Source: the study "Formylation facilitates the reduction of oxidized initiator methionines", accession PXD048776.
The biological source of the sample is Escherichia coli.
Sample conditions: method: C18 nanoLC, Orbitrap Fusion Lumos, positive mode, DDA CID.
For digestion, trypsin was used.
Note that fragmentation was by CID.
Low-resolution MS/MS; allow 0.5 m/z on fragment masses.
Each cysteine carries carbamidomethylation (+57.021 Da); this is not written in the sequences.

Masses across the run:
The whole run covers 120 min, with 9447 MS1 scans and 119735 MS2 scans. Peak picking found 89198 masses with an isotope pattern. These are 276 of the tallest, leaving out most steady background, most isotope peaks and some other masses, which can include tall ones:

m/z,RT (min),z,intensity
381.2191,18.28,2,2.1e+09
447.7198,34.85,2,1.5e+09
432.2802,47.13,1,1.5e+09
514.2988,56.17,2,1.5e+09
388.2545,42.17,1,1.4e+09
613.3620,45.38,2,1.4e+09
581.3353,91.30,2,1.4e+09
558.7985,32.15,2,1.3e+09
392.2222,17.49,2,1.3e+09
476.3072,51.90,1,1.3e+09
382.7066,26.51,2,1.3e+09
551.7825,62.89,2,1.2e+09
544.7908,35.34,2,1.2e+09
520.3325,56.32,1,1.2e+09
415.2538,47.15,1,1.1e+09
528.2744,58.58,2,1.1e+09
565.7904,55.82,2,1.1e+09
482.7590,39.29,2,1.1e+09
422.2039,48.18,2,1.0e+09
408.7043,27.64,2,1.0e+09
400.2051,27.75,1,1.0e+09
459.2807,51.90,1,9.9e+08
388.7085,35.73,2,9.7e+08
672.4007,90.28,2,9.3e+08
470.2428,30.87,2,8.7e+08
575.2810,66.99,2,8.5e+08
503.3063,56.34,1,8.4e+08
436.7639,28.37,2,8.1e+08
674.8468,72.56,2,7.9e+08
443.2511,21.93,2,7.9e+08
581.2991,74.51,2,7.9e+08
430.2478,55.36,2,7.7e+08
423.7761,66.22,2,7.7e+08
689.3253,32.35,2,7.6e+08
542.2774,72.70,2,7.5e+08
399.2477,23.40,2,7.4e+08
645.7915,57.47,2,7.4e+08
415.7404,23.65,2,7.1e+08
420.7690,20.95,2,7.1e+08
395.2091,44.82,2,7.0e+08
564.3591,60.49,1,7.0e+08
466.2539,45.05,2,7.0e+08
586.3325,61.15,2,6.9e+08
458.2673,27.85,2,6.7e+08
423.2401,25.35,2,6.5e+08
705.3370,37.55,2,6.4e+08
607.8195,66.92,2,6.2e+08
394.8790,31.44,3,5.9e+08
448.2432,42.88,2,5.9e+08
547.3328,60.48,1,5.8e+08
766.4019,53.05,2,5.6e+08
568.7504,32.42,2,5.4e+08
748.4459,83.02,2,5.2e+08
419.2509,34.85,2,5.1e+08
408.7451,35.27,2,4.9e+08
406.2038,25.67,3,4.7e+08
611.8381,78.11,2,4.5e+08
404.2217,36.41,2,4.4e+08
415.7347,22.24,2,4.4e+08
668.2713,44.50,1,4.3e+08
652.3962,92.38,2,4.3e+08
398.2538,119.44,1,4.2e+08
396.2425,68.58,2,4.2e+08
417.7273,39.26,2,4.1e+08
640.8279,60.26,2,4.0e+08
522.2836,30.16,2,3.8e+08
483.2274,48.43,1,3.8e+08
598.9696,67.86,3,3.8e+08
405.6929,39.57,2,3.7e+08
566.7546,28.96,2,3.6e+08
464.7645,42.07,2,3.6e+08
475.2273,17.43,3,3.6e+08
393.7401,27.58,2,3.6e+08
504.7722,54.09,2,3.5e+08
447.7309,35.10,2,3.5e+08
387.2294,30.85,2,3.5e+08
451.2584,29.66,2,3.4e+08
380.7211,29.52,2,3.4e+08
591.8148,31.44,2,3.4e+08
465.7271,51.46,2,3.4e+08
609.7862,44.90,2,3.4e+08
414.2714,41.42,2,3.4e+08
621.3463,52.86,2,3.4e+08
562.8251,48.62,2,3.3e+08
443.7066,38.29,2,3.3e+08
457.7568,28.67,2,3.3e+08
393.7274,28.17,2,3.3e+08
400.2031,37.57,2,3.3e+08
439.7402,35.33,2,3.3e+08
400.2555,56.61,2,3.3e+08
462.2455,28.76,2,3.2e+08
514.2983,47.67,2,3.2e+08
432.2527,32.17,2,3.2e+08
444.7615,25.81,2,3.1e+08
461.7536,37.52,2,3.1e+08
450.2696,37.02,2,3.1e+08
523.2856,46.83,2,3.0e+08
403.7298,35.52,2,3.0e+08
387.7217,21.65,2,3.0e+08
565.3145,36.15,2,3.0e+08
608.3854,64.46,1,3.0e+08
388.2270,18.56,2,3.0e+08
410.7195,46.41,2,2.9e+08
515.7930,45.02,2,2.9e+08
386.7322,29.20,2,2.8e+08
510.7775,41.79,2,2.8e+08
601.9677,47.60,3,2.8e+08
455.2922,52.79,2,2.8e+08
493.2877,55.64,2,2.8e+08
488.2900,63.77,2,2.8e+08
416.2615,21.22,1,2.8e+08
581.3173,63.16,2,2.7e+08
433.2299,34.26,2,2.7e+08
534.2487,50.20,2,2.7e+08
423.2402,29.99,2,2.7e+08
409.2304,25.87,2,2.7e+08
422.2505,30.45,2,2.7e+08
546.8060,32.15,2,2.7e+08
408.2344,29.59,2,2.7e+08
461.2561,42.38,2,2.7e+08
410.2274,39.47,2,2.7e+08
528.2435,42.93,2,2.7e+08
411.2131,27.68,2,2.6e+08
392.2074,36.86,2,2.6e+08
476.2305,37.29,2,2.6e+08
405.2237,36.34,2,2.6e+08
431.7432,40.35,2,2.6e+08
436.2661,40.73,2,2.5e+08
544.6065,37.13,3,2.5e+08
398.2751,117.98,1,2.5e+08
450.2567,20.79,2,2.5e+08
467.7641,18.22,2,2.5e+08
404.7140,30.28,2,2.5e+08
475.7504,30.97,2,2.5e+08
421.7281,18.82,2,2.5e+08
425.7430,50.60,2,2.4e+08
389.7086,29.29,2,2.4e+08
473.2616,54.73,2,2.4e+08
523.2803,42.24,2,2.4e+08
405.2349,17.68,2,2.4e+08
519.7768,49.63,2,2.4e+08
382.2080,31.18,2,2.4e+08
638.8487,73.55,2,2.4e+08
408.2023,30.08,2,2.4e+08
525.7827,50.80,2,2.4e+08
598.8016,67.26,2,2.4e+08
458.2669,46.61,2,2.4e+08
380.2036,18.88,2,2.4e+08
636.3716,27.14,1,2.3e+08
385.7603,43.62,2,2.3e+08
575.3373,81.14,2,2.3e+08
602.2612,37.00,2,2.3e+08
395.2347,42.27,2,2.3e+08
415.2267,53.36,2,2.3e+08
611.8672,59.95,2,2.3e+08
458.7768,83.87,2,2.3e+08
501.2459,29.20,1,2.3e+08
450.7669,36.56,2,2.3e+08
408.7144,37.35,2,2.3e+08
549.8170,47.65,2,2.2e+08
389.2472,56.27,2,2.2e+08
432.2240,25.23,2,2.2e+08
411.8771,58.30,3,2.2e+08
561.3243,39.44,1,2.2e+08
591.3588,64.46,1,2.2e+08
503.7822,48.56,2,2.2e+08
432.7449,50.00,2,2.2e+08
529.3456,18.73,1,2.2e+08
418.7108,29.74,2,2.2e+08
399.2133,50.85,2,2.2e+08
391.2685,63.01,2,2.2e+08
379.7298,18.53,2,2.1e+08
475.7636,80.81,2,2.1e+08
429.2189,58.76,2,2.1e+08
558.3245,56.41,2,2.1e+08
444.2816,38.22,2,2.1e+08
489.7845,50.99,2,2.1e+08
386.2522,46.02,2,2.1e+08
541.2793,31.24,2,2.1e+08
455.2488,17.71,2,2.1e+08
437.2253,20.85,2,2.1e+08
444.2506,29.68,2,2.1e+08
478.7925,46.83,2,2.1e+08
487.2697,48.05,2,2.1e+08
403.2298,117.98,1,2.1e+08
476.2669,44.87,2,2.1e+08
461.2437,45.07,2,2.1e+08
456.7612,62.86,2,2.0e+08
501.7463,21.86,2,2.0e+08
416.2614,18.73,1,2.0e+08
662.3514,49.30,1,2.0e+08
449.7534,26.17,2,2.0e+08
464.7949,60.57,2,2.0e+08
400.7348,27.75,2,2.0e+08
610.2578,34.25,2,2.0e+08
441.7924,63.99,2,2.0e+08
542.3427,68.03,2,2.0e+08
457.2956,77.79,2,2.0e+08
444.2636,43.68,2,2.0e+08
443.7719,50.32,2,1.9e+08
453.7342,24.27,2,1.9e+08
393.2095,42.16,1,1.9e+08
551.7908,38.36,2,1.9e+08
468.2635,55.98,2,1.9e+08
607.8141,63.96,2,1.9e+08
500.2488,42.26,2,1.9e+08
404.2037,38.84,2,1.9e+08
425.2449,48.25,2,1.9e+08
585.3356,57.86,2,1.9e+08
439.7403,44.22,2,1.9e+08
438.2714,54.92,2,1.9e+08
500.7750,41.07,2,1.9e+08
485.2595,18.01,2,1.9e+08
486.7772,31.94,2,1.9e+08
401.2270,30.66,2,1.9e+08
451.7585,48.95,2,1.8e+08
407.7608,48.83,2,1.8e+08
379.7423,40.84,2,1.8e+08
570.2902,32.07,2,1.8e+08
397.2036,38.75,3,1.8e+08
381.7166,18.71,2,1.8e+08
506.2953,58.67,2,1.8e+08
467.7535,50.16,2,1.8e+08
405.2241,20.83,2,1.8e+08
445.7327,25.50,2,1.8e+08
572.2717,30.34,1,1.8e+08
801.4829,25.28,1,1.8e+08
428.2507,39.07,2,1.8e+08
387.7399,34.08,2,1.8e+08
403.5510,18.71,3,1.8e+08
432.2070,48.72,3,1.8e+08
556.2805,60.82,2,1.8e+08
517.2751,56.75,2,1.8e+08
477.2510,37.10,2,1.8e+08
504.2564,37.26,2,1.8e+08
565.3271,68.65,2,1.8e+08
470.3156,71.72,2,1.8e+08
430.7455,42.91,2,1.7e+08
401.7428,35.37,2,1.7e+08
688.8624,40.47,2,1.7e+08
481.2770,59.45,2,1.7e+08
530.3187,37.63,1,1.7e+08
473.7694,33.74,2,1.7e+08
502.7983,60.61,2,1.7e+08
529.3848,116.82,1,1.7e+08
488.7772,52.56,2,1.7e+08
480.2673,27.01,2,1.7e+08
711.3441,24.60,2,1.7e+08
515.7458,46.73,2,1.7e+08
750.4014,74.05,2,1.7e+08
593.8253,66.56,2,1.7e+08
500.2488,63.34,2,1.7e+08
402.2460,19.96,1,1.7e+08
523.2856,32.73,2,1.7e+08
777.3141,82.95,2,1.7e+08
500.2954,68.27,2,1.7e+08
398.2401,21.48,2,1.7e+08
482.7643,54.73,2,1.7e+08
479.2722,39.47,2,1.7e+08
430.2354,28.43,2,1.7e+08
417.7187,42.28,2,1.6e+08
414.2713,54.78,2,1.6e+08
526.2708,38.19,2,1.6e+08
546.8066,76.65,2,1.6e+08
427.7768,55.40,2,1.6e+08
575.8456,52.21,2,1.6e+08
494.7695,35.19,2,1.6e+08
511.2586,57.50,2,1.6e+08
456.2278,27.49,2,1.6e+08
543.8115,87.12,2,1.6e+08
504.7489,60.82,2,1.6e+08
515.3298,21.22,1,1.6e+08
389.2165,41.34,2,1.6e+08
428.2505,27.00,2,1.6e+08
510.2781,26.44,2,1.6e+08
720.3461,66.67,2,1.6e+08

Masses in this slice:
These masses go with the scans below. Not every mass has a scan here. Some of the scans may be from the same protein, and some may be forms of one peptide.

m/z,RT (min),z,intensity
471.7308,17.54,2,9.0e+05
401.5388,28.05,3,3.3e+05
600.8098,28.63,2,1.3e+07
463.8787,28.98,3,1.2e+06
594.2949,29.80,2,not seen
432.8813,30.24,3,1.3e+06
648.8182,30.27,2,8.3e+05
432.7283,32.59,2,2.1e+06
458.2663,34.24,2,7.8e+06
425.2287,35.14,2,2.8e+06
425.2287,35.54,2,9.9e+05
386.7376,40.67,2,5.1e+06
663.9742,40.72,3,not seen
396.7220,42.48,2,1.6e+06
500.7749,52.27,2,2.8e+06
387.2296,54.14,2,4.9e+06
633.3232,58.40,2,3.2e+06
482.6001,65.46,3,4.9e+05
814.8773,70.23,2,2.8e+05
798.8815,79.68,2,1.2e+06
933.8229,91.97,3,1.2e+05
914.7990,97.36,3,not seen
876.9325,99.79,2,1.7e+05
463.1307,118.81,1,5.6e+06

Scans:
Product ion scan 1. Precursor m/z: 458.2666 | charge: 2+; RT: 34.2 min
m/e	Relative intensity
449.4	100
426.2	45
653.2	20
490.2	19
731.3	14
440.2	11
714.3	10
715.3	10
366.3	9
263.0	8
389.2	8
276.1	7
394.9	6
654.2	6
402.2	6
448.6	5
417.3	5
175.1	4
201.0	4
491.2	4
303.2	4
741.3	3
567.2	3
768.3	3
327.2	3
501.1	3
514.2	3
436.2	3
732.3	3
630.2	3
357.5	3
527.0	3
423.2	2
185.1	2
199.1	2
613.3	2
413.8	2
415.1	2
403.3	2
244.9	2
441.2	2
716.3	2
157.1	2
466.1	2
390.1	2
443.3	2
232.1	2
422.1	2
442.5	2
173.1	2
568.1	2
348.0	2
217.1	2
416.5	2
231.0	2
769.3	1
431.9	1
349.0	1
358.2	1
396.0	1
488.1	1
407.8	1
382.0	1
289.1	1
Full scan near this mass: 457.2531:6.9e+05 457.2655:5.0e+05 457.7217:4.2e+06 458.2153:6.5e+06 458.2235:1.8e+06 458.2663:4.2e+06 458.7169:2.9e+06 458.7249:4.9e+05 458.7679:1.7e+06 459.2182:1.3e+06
Ions assigned:
175.1  y1 +R
303.2  y2 +Q
402.2  y3 +V
501.1  y4 +V
630.2  y5 +E
731.3  y6 +T
366.3  y6^2+
185.1  b2 +AL
415.1  b4 +TE
514.2  b5 +V
741.3  b7 +VQ
714.3  y6-NH3
449.4  precursor-H2O^2+
732.3  y6 13C
Proposed peptides:
1) ALTEVVQR [near certain, 99%]

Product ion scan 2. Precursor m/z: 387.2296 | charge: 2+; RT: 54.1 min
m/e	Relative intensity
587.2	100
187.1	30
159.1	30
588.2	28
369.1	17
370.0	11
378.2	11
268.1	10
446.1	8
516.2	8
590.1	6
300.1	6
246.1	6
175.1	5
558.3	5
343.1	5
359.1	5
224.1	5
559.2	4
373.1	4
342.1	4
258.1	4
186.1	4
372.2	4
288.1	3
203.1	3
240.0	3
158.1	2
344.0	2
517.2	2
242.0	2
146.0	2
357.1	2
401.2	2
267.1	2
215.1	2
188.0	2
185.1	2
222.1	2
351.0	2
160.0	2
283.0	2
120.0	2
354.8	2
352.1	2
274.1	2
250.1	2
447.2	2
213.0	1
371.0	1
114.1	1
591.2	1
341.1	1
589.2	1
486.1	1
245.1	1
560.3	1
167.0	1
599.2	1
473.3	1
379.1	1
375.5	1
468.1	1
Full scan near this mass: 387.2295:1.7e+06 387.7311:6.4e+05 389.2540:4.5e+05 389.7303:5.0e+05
Ions assigned:
175.1  y1 +R
288.1  y2 +I
401.2  y3 +I
516.2  y4 +N[+0.9840]
587.2  y5 +A
187.1  b2 +SV
258.1  b3 +A
373.1  b4 +N[+0.9840]
158.1  y1-NH3
240.0  b3-H2O
159.1  a2
378.2  precursor-H2O^2+
517.2  y4 13C
588.2  y5 13C
Proposed peptides:
1) SVAN[+0.9840]IIR [near certain, 99%]

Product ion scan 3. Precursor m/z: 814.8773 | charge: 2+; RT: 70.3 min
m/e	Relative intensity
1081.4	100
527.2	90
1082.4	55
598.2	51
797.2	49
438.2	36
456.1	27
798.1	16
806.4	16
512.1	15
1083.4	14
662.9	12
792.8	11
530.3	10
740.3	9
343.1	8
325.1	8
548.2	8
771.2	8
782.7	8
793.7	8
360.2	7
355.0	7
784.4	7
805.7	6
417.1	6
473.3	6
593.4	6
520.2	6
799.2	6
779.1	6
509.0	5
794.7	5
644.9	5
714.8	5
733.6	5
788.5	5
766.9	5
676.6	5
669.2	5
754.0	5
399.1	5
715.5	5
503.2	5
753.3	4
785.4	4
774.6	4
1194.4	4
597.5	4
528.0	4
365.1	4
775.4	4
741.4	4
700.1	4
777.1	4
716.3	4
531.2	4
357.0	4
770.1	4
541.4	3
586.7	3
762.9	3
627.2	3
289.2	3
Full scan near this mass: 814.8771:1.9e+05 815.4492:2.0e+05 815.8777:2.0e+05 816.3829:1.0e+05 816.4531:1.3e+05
Ions assigned:
1081.4  y10
1194.4  y11 +L
598.2  y11^2+
548.2  b5
417.1  b4-H2O
530.3  b5-H2O
627.2  b6-H2O
520.2  a5
531.2  b5-H2O 13C
1082.4  y10 13C
Proposed peptides:
1) LSFSLPADM[+31.9898]TDQSGK [toss-up, 40%]
2) another sequence or form [toss-up, 60%]

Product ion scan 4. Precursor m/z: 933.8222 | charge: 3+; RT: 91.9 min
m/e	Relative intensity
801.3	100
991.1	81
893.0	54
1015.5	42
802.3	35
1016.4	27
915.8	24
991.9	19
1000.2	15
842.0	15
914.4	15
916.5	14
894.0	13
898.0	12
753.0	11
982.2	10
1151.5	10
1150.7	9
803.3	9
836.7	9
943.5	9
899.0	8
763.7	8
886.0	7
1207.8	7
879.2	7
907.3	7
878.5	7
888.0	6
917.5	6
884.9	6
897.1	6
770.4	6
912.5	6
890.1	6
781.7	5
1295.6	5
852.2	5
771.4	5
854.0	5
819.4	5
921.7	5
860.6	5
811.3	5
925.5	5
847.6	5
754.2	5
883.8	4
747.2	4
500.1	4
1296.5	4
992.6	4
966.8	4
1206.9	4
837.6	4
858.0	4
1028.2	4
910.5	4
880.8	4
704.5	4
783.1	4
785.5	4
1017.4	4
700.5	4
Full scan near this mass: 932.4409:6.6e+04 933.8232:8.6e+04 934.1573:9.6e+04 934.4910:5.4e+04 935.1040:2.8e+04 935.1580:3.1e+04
Ions assigned:
801.3  y7
914.4  y8 +L
1015.5  y9 +T
753.0  y13^2+
1150.7  y21^2+
770.4  b8
1295.6  b13
836.7  b16^2+ +TM[+15.9949]Q
893.0  b17^2+ +I
943.5  b18^2+ +T
1000.2  b19^2+ +L
991.1  b19-H2O^2+
802.3  y7 13C
1016.4  y9 13C
1296.5  b13 13C
Proposed peptides:
1) SSVILGNVGNQLLTM[+15.9949]QITLPADDQQK [very likely, 90%]

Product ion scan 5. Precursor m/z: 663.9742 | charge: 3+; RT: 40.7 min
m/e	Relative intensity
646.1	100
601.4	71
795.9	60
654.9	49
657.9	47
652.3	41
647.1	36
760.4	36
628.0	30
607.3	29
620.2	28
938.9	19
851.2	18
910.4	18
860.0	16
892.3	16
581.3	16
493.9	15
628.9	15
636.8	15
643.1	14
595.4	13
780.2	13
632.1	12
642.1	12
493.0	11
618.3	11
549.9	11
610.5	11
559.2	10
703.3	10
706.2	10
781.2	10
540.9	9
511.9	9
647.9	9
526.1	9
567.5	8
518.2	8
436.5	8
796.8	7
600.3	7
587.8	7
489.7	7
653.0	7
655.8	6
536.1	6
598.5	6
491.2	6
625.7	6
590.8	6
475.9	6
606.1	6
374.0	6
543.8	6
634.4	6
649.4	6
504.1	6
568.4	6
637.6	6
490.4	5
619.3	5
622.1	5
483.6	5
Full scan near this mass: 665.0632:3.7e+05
Ions assigned: -
Proposed peptides: no reliable match

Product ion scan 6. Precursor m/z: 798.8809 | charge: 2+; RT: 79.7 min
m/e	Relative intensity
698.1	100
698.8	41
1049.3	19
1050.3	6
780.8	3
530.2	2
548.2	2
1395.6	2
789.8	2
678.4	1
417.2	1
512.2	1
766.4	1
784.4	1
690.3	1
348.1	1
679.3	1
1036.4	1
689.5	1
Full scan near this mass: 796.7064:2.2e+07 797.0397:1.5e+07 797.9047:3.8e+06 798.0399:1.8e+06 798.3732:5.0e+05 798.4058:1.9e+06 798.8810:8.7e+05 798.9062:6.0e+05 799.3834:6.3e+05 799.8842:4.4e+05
Ions assigned:
1049.3  y10
348.1  b3 +LSF
417.2  b4-H2O
530.2  b5-H2O
1050.3  y10 13C
Proposed peptides:
1) LSFSLPADMTDQSGK [very likely, 90%]

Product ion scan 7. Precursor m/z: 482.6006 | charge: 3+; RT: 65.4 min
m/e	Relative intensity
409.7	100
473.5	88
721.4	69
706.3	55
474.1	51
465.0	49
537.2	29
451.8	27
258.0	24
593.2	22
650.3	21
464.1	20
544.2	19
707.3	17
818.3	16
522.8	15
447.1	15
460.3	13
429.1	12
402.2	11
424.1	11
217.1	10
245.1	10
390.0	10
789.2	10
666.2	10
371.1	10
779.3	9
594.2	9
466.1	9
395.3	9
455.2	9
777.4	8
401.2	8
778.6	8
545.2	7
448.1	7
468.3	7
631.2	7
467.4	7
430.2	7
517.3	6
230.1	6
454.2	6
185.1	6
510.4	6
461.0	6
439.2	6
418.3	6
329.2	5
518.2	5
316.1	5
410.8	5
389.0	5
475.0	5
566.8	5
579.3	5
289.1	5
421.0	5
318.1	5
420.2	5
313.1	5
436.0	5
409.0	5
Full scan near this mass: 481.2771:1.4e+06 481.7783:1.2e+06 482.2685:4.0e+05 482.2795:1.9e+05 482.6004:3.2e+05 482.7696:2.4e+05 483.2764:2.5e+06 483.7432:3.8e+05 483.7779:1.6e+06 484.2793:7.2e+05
Ions assigned:
289.1  y2 +NR
402.2  y3 +L
473.5  y4 +A
544.2  y5 +A
329.2  y6^2+ +I
429.1  y8^2+ +QA
631.2  y11^2+ +QYN
185.1  b2 +AI
313.1  b3 +Q
789.2  b7
395.3  b7^2+
451.8  b8^2+ +I
522.8  b10^2+ +AA
579.3  b11^2+ +L
455.2  y4-H2O
545.2  y5 13C
Proposed peptides:
1) AIQYNQAIAALNR [very likely, 90%]

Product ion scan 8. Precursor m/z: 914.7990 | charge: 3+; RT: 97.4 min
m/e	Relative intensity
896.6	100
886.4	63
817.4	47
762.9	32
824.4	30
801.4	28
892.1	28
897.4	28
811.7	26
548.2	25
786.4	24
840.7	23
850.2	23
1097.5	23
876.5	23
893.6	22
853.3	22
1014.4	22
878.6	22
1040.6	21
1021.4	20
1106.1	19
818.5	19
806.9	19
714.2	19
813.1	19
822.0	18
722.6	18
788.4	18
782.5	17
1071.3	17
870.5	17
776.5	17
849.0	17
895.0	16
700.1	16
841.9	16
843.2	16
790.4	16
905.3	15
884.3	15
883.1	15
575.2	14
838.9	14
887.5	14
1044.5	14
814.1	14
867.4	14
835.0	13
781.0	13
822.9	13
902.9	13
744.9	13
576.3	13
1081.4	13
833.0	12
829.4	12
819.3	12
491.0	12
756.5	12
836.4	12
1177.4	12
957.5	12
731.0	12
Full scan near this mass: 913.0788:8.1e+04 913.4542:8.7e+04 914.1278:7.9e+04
Ions assigned: -
Proposed peptides: no peptide assigned

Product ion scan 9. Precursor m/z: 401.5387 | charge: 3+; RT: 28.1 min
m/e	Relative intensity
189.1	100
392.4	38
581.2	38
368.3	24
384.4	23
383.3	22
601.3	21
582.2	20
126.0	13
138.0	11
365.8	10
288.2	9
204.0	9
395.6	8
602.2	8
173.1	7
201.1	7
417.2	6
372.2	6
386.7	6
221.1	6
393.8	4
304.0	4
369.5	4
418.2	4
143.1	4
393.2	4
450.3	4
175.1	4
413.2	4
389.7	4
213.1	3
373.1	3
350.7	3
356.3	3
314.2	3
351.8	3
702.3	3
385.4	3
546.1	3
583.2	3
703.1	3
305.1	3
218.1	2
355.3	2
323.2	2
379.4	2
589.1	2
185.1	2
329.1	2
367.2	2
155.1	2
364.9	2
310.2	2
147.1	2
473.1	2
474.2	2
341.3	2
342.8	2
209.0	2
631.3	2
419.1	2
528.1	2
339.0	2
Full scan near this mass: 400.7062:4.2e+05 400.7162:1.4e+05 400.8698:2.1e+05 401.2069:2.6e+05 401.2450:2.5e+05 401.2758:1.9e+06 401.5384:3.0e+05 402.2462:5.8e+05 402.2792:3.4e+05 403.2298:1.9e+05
Ions assigned:
175.1  y1 +R
304.0  y2 +E
417.2  y3 +I
546.1  y4 +E
314.2  b3 +KNA
413.2  b4 +V
393.8  b7^2+ +DEE
450.3  b8^2+ +I
Proposed peptides:
1) KNAVDEEIER [very likely, 90%]

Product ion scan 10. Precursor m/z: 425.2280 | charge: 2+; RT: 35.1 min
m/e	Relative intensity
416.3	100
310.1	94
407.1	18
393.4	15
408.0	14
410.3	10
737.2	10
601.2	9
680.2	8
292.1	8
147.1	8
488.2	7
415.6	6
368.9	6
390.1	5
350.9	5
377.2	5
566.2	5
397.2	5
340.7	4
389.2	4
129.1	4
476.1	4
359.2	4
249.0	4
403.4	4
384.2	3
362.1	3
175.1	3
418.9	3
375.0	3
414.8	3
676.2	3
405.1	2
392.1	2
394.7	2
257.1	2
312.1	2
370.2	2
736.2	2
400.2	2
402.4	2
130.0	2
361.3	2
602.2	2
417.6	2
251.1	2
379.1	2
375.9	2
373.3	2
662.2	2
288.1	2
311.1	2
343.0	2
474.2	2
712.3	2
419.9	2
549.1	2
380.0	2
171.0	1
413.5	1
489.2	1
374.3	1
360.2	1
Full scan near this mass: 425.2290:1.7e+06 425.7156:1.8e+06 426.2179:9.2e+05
Ions assigned:
175.1  y1 +R
359.2  y3 +AI
488.2  y4 +E
601.2  y5 +L
249.0  b2 +M[+15.9949]T
362.1  b3 +L
292.1  y5-H2O^2+
416.3  precursor-H2O^2+
360.2  y3 13C
489.2  y4 13C
602.2  y5 13C
Proposed peptides:
1) M[+15.9949]TLEAIR [very likely, 95%]

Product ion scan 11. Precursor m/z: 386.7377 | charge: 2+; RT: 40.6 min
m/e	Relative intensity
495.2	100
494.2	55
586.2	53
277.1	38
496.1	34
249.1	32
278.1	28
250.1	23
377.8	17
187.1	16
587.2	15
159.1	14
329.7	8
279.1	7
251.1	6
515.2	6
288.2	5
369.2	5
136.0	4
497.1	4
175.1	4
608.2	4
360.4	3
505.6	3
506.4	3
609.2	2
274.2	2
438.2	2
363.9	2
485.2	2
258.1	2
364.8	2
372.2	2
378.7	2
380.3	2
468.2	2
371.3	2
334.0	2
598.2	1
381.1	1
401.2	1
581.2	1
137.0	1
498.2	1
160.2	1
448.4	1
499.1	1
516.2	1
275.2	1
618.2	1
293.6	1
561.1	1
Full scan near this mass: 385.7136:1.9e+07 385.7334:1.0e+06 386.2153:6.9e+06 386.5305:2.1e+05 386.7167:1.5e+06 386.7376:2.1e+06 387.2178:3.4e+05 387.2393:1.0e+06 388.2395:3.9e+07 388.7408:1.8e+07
Compared with scan 2, the neutral mass is about 0.98 Da lighter. Shared peaks include that scan's b2, y1 and y2.
Ions assigned:
175.1  y1 +R
288.2  y2 +I
515.2  y4 +NI
586.2  y5 +A
187.1  b2 +SV
159.1  a2
377.8  precursor-H2O^2+
516.2  y4 13C
587.2  y5 13C
Proposed peptides:
1) SVANIIR [very likely, 95%]

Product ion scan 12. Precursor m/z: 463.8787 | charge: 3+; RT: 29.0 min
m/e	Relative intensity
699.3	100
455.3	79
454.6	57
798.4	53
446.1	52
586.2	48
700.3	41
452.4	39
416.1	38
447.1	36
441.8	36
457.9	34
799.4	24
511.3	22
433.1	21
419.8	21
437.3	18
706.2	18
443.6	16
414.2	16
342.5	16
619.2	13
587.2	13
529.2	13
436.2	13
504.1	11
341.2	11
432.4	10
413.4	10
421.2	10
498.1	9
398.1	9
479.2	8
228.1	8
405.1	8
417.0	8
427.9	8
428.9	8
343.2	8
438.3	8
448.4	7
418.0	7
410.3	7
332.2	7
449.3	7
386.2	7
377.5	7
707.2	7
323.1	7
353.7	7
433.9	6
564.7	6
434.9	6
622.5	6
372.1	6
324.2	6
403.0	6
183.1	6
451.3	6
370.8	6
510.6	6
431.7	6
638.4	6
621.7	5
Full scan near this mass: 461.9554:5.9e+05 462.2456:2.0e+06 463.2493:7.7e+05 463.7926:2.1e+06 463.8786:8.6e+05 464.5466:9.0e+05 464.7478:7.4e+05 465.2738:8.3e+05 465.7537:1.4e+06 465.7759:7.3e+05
Ions assigned:
332.2  y3 +GQK
433.1  y4 +T
504.1  y5 +A
619.2  y6 +D
706.2  y7 +S
353.7  y7^2+
564.7  y10^2+ +HVW
638.4  y11^2+ +M[+15.9949]
498.1  b4
342.5  b5^2+ +W
386.2  b6^2+ +S
443.6  b7^2+ +D
479.2  b8^2+ +A
457.9  precursor-H2O^3+
433.9  y4 13C
707.2  y7 13C
Proposed peptides:
1) NM[+15.9949]HVWSDATGQK [very likely, 95%]

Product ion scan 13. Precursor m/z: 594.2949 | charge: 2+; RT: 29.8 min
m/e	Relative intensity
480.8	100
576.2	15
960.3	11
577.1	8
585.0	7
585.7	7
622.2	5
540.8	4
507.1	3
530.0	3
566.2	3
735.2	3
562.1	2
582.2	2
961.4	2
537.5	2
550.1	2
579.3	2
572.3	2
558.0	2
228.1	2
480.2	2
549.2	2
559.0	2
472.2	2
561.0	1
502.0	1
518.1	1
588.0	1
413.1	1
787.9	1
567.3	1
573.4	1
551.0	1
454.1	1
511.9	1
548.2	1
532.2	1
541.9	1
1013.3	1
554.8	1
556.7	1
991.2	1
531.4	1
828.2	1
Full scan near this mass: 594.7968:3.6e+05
Ions assigned:
507.1  y4
622.2  y5 +D
735.2  y6 +I
960.3  y8 +PQ
480.8  y8^2+
566.2  b5
567.3  b5 13C
961.4  y8 13C
Proposed peptides:
1) LNPQIDM[+15.9949]GQR [near certain, 99%]

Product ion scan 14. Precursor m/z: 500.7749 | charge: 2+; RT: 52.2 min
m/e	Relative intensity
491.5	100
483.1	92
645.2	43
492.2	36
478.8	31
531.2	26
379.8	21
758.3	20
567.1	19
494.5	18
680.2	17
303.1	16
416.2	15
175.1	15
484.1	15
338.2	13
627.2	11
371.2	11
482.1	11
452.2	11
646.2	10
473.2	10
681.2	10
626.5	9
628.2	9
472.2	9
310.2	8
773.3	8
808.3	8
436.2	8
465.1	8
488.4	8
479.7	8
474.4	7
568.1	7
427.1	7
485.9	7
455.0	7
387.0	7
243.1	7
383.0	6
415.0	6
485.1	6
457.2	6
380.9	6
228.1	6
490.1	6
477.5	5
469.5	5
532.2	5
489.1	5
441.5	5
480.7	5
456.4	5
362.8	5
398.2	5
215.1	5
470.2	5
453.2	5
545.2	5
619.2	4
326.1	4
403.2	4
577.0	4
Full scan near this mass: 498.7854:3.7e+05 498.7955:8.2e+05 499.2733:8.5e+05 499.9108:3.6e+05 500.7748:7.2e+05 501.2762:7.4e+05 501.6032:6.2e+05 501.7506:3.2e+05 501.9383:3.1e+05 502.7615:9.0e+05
Ions assigned:
175.1  y1 +R
303.1  y2 +Q
416.2  y3 +L
531.2  y4 +D
645.2  y5 +N
758.3  y6 +L
379.8  y6^2+
436.2  y7^2+ +L
243.1  b2 +EL
398.2  y3-H2O
627.2  y5-H2O
338.2  b3-H2O
452.2  b4-H2O
567.1  b5-H2O
680.2  b6-H2O
808.3  b7-H2O
215.1  a2
491.5  precursor-H2O^2+
532.2  y4 13C
646.2  y5 13C
681.2  b6-H2O 13C
Proposed peptides:
1) ELLNDLQR [near certain, 99%]

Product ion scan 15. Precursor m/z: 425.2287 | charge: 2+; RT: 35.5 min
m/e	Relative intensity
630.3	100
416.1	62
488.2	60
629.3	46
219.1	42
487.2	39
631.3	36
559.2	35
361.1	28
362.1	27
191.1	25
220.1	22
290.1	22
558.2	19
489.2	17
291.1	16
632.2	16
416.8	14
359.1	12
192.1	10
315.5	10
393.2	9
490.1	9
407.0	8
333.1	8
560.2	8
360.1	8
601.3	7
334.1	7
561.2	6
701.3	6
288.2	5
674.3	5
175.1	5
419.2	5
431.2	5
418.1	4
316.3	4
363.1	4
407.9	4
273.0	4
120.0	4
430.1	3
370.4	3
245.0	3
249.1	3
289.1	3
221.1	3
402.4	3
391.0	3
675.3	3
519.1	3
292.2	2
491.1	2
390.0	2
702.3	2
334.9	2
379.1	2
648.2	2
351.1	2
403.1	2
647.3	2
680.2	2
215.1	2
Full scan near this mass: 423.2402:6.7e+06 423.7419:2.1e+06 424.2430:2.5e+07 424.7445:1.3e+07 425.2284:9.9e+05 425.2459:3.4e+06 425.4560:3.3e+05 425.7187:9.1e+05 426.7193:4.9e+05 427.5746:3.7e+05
Same precursor as scan 10 and at about the same time. Recurring here: scan 10's b2, y1, y3, y4 and y5.
Ions assigned:
175.1  y1 +R
288.2  y2 +I
359.1  y3 +A
488.2  y4 +E
601.3  y5 +L
249.1  b2 +M[+15.9949]T
120.0  a1
416.1  precursor-H2O^2+
489.2  y4 13C
Proposed peptides:
1) M[+15.9949]TLEAIR [near certain, 99%]

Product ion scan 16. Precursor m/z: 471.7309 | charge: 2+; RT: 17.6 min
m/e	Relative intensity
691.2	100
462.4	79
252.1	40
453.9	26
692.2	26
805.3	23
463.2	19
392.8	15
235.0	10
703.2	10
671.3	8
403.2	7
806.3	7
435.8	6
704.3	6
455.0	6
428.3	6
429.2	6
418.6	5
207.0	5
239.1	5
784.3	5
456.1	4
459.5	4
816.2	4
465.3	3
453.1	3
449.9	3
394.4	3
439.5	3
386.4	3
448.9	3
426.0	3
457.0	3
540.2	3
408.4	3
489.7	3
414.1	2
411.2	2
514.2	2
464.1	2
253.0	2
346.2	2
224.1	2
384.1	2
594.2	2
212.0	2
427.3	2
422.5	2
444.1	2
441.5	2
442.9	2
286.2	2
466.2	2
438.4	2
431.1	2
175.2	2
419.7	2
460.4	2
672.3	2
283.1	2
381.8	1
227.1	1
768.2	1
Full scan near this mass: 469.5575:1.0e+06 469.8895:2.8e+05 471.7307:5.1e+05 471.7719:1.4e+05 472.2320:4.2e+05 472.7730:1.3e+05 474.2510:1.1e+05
Ions assigned:
691.2  y6
805.3  y7 +N
252.1  b2 +HN
235.0  b2-NH3
224.1  a2
462.4  precursor-H2O^2+
692.2  y6 13C
806.3  y7 13C
Proposed peptides:
1) HNPQAGYR [very likely, 95%]

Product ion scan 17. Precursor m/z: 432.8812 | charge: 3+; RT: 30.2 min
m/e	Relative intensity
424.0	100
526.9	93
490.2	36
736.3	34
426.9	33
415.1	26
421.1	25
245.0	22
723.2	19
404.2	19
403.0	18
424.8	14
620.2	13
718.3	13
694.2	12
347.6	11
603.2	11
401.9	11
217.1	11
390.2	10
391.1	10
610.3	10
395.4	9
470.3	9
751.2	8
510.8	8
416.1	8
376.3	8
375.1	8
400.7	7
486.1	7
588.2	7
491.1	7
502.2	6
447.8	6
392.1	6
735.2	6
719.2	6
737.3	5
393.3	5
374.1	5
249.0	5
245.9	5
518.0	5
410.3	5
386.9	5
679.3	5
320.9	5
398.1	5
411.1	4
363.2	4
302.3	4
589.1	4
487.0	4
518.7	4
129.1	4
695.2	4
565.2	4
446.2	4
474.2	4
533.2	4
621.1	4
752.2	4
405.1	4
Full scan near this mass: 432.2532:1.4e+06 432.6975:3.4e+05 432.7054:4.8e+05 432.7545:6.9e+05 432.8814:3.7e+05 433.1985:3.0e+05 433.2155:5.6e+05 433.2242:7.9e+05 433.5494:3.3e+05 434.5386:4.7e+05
Ions assigned:
403.0  y3 +NNR
490.2  y4 +S
603.2  y5 +L
302.3  y5^2+
401.9  y7^2+ +AQ
470.3  y8^2+ +H
526.9  y9^2+ +L
245.0  b2 +DE
694.2  b6
347.6  b6^2+
404.2  b7^2+ +L
447.8  b8^2+ +S
395.4  b7-H2O^2+
217.1  a2
426.9  precursor-H2O^3+
491.1  y4 13C
695.2  b6 13C
Proposed peptides:
1) DELHAQLSNNR [near certain, 98%]

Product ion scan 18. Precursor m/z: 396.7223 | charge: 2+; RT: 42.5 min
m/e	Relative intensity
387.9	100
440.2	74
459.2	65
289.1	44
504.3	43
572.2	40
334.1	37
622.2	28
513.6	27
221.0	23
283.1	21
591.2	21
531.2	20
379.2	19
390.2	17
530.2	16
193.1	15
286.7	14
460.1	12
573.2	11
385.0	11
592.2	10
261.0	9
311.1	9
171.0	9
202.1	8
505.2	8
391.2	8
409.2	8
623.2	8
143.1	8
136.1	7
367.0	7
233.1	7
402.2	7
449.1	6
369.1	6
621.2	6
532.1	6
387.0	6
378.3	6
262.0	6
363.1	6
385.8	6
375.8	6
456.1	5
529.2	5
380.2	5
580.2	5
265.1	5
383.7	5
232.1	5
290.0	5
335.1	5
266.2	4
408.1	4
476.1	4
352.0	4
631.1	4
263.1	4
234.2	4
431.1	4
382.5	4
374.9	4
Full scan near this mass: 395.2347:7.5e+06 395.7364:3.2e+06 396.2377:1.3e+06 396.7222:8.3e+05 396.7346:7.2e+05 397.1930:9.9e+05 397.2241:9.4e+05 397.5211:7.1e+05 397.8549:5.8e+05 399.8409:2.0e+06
Ions assigned:
232.1  y2 +GR
289.1  y3 +G
402.2  y4 +I
459.2  y5 +G
572.2  y6 +I
286.7  y6^2+
221.0  b2 +GY
334.1  b3 +I
504.3  b5 +GI
193.1  a2
363.1  a4
387.9  precursor-H2O^2+
136.1  Y immonium
460.1  y5 13C
505.2  b5 13C
573.2  y6 13C
Proposed peptides:
1) GYIGIGGR [very likely, 95%]

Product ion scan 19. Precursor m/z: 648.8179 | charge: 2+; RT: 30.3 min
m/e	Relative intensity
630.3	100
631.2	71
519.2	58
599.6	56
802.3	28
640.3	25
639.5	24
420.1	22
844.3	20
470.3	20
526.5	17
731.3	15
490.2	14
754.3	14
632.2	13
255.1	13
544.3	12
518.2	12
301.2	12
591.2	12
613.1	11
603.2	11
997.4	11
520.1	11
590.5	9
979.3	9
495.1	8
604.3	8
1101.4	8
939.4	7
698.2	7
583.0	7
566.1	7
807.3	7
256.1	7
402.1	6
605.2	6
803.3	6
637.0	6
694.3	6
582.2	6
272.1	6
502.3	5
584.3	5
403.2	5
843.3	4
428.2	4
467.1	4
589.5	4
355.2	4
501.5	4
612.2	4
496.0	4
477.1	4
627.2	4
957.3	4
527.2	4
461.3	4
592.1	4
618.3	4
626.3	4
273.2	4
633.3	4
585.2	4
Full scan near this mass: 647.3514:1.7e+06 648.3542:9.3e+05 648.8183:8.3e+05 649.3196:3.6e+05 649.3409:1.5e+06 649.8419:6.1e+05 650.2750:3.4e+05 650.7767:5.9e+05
The same neutral mass as scan 17, in a different charge state and at about the same time. The peaks in common include that scan's b6, y4, y5 and y8^2+.
Ions assigned:
490.2  y4
603.2  y5 +L
731.3  y6 +Q
802.3  y7 +A
939.4  y8 +H
470.3  y8^2+
591.2  y10^2+ +EL
495.1  b4
566.1  b5 +A
694.3  b6 +Q
807.3  b7 +L
272.1  y2-NH3
477.1  b4-H2O
467.1  a4
639.5  precursor-H2O^2+
803.3  y7 13C
Proposed peptides:
1) DELHAQLSNNR [near certain, 99%]

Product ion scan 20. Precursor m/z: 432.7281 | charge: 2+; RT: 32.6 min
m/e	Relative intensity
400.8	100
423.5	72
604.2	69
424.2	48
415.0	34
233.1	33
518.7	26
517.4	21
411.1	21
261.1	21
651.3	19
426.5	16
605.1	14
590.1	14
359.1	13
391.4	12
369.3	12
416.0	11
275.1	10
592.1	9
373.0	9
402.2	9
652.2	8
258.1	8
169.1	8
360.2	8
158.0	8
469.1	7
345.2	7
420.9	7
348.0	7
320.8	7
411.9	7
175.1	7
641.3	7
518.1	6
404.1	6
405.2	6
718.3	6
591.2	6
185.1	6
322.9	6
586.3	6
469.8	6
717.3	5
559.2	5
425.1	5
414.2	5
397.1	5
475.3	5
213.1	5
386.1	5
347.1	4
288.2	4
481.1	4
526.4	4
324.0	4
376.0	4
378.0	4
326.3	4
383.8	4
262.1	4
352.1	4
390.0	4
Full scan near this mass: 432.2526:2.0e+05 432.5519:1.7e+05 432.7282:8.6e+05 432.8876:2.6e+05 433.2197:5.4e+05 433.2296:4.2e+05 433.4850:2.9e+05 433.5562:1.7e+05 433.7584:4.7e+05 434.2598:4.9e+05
Ions assigned:
275.1  y2 +QK
404.1  y3 +E
517.4  y4 +L
604.2  y5 +S
717.3  y6 +L
359.1  y6^2+
261.1  b2 +M[+15.9949]L
348.0  b3 +S
590.1  b5 +LE
718.3  b6 +Q
258.1  y2-NH3
386.1  y3-H2O
586.3  y5-H2O
233.1  a2
423.5  precursor-H2O^2+
591.2  b5 13C
605.1  y5 13C
Proposed peptides:
1) M[+15.9949]LSLEQK [very likely, 90%]

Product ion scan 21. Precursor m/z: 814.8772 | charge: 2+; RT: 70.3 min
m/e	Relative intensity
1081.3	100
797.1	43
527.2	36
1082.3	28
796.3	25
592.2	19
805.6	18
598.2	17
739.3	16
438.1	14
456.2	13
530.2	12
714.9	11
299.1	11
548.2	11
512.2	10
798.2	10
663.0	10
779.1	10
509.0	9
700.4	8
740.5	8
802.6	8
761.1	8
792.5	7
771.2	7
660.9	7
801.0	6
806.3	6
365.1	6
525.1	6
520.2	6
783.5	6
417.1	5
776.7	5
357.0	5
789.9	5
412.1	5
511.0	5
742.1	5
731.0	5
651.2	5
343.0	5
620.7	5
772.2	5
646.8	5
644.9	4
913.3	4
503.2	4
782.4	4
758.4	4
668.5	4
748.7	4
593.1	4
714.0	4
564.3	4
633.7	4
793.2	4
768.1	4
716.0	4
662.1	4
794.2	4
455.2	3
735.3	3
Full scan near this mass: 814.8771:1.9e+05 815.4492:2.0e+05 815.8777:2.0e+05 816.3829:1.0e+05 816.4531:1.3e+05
Ions assigned:
913.3  y8
1081.3  y10 +PA
598.2  y11^2+ +L
714.9  y13^2+ +FS
548.2  b5
417.1  b4-H2O
530.2  b5-H2O
520.2  a5
805.6  precursor-H2O^2+
1082.3  y10 13C
Proposed peptides:
1) LSFSLPADM[+31.9898]TDQSGK [very likely, 85%]
2) another sequence or form [long shot, 15%]

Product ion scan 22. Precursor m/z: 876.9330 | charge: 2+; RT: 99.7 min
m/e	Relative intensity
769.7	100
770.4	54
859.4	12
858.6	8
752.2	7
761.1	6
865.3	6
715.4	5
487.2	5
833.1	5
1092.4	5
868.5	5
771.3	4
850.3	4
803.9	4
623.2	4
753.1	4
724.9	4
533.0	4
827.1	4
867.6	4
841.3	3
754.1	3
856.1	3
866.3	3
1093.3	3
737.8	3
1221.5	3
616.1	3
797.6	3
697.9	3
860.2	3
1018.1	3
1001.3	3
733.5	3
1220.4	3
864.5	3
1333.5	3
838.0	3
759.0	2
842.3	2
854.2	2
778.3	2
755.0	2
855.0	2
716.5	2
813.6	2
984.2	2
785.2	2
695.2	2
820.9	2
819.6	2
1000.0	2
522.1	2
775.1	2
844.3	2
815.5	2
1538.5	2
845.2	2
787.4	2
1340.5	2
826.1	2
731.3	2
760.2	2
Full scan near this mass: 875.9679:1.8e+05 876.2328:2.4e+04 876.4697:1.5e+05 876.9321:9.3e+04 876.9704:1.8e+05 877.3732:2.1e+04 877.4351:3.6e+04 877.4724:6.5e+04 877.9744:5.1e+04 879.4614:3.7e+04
Ions assigned:
522.1  y4
623.2  y5 +T
752.2  y6 +E
865.3  y7 +I
1092.4  y9 +NI
1220.4  y10 +Q
533.0  b4
1001.3  b8
753.1  y6 13C
866.3  y7 13C
1093.3  y9 13C
Proposed peptides:
1) M[+31.9898]QQLQNIIETAFER [toss-up, 40%]
2) another sequence or form [toss-up, 60%]

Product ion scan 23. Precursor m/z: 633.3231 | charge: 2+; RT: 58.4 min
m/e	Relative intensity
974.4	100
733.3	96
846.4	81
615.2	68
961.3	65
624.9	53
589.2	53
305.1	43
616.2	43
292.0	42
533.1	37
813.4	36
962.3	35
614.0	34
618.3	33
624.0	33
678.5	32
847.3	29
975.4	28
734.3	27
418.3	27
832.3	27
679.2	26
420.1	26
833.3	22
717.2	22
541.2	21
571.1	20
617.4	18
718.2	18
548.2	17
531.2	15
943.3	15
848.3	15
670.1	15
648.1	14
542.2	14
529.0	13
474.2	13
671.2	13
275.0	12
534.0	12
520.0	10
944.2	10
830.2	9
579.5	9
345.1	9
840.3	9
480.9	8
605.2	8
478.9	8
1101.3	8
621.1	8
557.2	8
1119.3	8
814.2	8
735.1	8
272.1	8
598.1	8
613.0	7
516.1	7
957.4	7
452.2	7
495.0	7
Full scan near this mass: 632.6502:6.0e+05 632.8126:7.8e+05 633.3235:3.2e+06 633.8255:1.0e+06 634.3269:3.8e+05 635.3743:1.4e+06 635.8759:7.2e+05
Ions assigned:
305.1  y3 +SAK
418.3  y4 +I
531.2  y5 +I
618.3  y6 +S
733.3  y7 +D
846.4  y8 +L
974.4  y9 +Q
292.0  b2 +M[+31.9898]Q
420.1  b3 +Q
533.1  b4 +L
648.1  b5 +D
961.3  b8 +SII
1119.3  b10 +SA
957.4  y9-NH3
275.0  b2-NH3
516.1  b4-NH3
717.2  b6-H2O
830.2  b7-H2O
943.3  b8-H2O
624.0  precursor-H2O^2+
534.0  b4 13C
734.3  y7 13C
847.3  y8 13C
944.2  b8-H2O 13C
962.3  b8 13C
975.4  y9 13C
Proposed peptides:
1) M[+31.9898]QQLDSIISAK [very likely, 85%]
2) another sequence or form [long shot, 15%]

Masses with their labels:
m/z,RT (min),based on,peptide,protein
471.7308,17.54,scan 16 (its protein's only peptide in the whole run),HNPQAGYR,tyrP (rests on one peptide)
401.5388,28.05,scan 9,KNAVDEEIER,mukB
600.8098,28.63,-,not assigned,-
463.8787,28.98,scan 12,NM[+15.9949]HVWSDATGQK,dcrB
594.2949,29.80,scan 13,LNPQIDM[+15.9949]GQR,mukB
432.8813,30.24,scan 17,DELHAQLSNNR,mukB
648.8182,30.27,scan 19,DELHAQLSNNR,mukB
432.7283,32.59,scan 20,M[+15.9949]LSLEQK,mukB
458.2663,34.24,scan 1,ALTEVVQR,mukB
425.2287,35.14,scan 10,M[+15.9949]TLEAIR,mukB
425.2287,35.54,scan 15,M[+15.9949]TLEAIR,mukB
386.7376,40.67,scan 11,SVANIIR,mukB
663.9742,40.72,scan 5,not assigned,-
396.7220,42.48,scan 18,GYIGIGGR,degS
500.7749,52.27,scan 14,ELLNDLQR,mukB
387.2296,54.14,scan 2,SVAN[+0.9840]IIR,mukB
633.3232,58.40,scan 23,M[+31.9898]QQLDSIISAK,dcrB
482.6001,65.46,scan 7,AIQYNQAIAALNR,mukB
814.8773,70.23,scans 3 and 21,LSFSLPADM[+31.9898]TDQSGK,dcrB
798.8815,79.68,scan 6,LSFSLPADMTDQSGK,dcrB
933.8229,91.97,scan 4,SSVILGNVGNQLLTM[+15.9949]QITLPADDQQK,dcrB
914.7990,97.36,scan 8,not assigned,-
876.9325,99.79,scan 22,M[+31.9898]QQLQNIIETAFER (only a guess),"dapD, if the peptide is right"
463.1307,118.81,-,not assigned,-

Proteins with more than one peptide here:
- Scans 1, 2, 7, 9, 10, 11, 13, 14, 15, 17, 19 and 20: 9 peptides of Chromosome partition protein MukB (mukB, Q8XDG0). These scans cover residues 244-250, 413-425, 458-464, 653-662, 959-966, 1033-1040, 1062-1072, 1239-1245 and 1319-1328 of its 1486 residues.
- Scans 4, 6, 12, 21 and 23: 4 peptides of Inner membrane lipoprotein DcrB (dcrB, P0AEE1). These scans cover residues 50-64, 71-82, 129-139 and 145-170 of its 185 residues. Scan 3 may belong here too.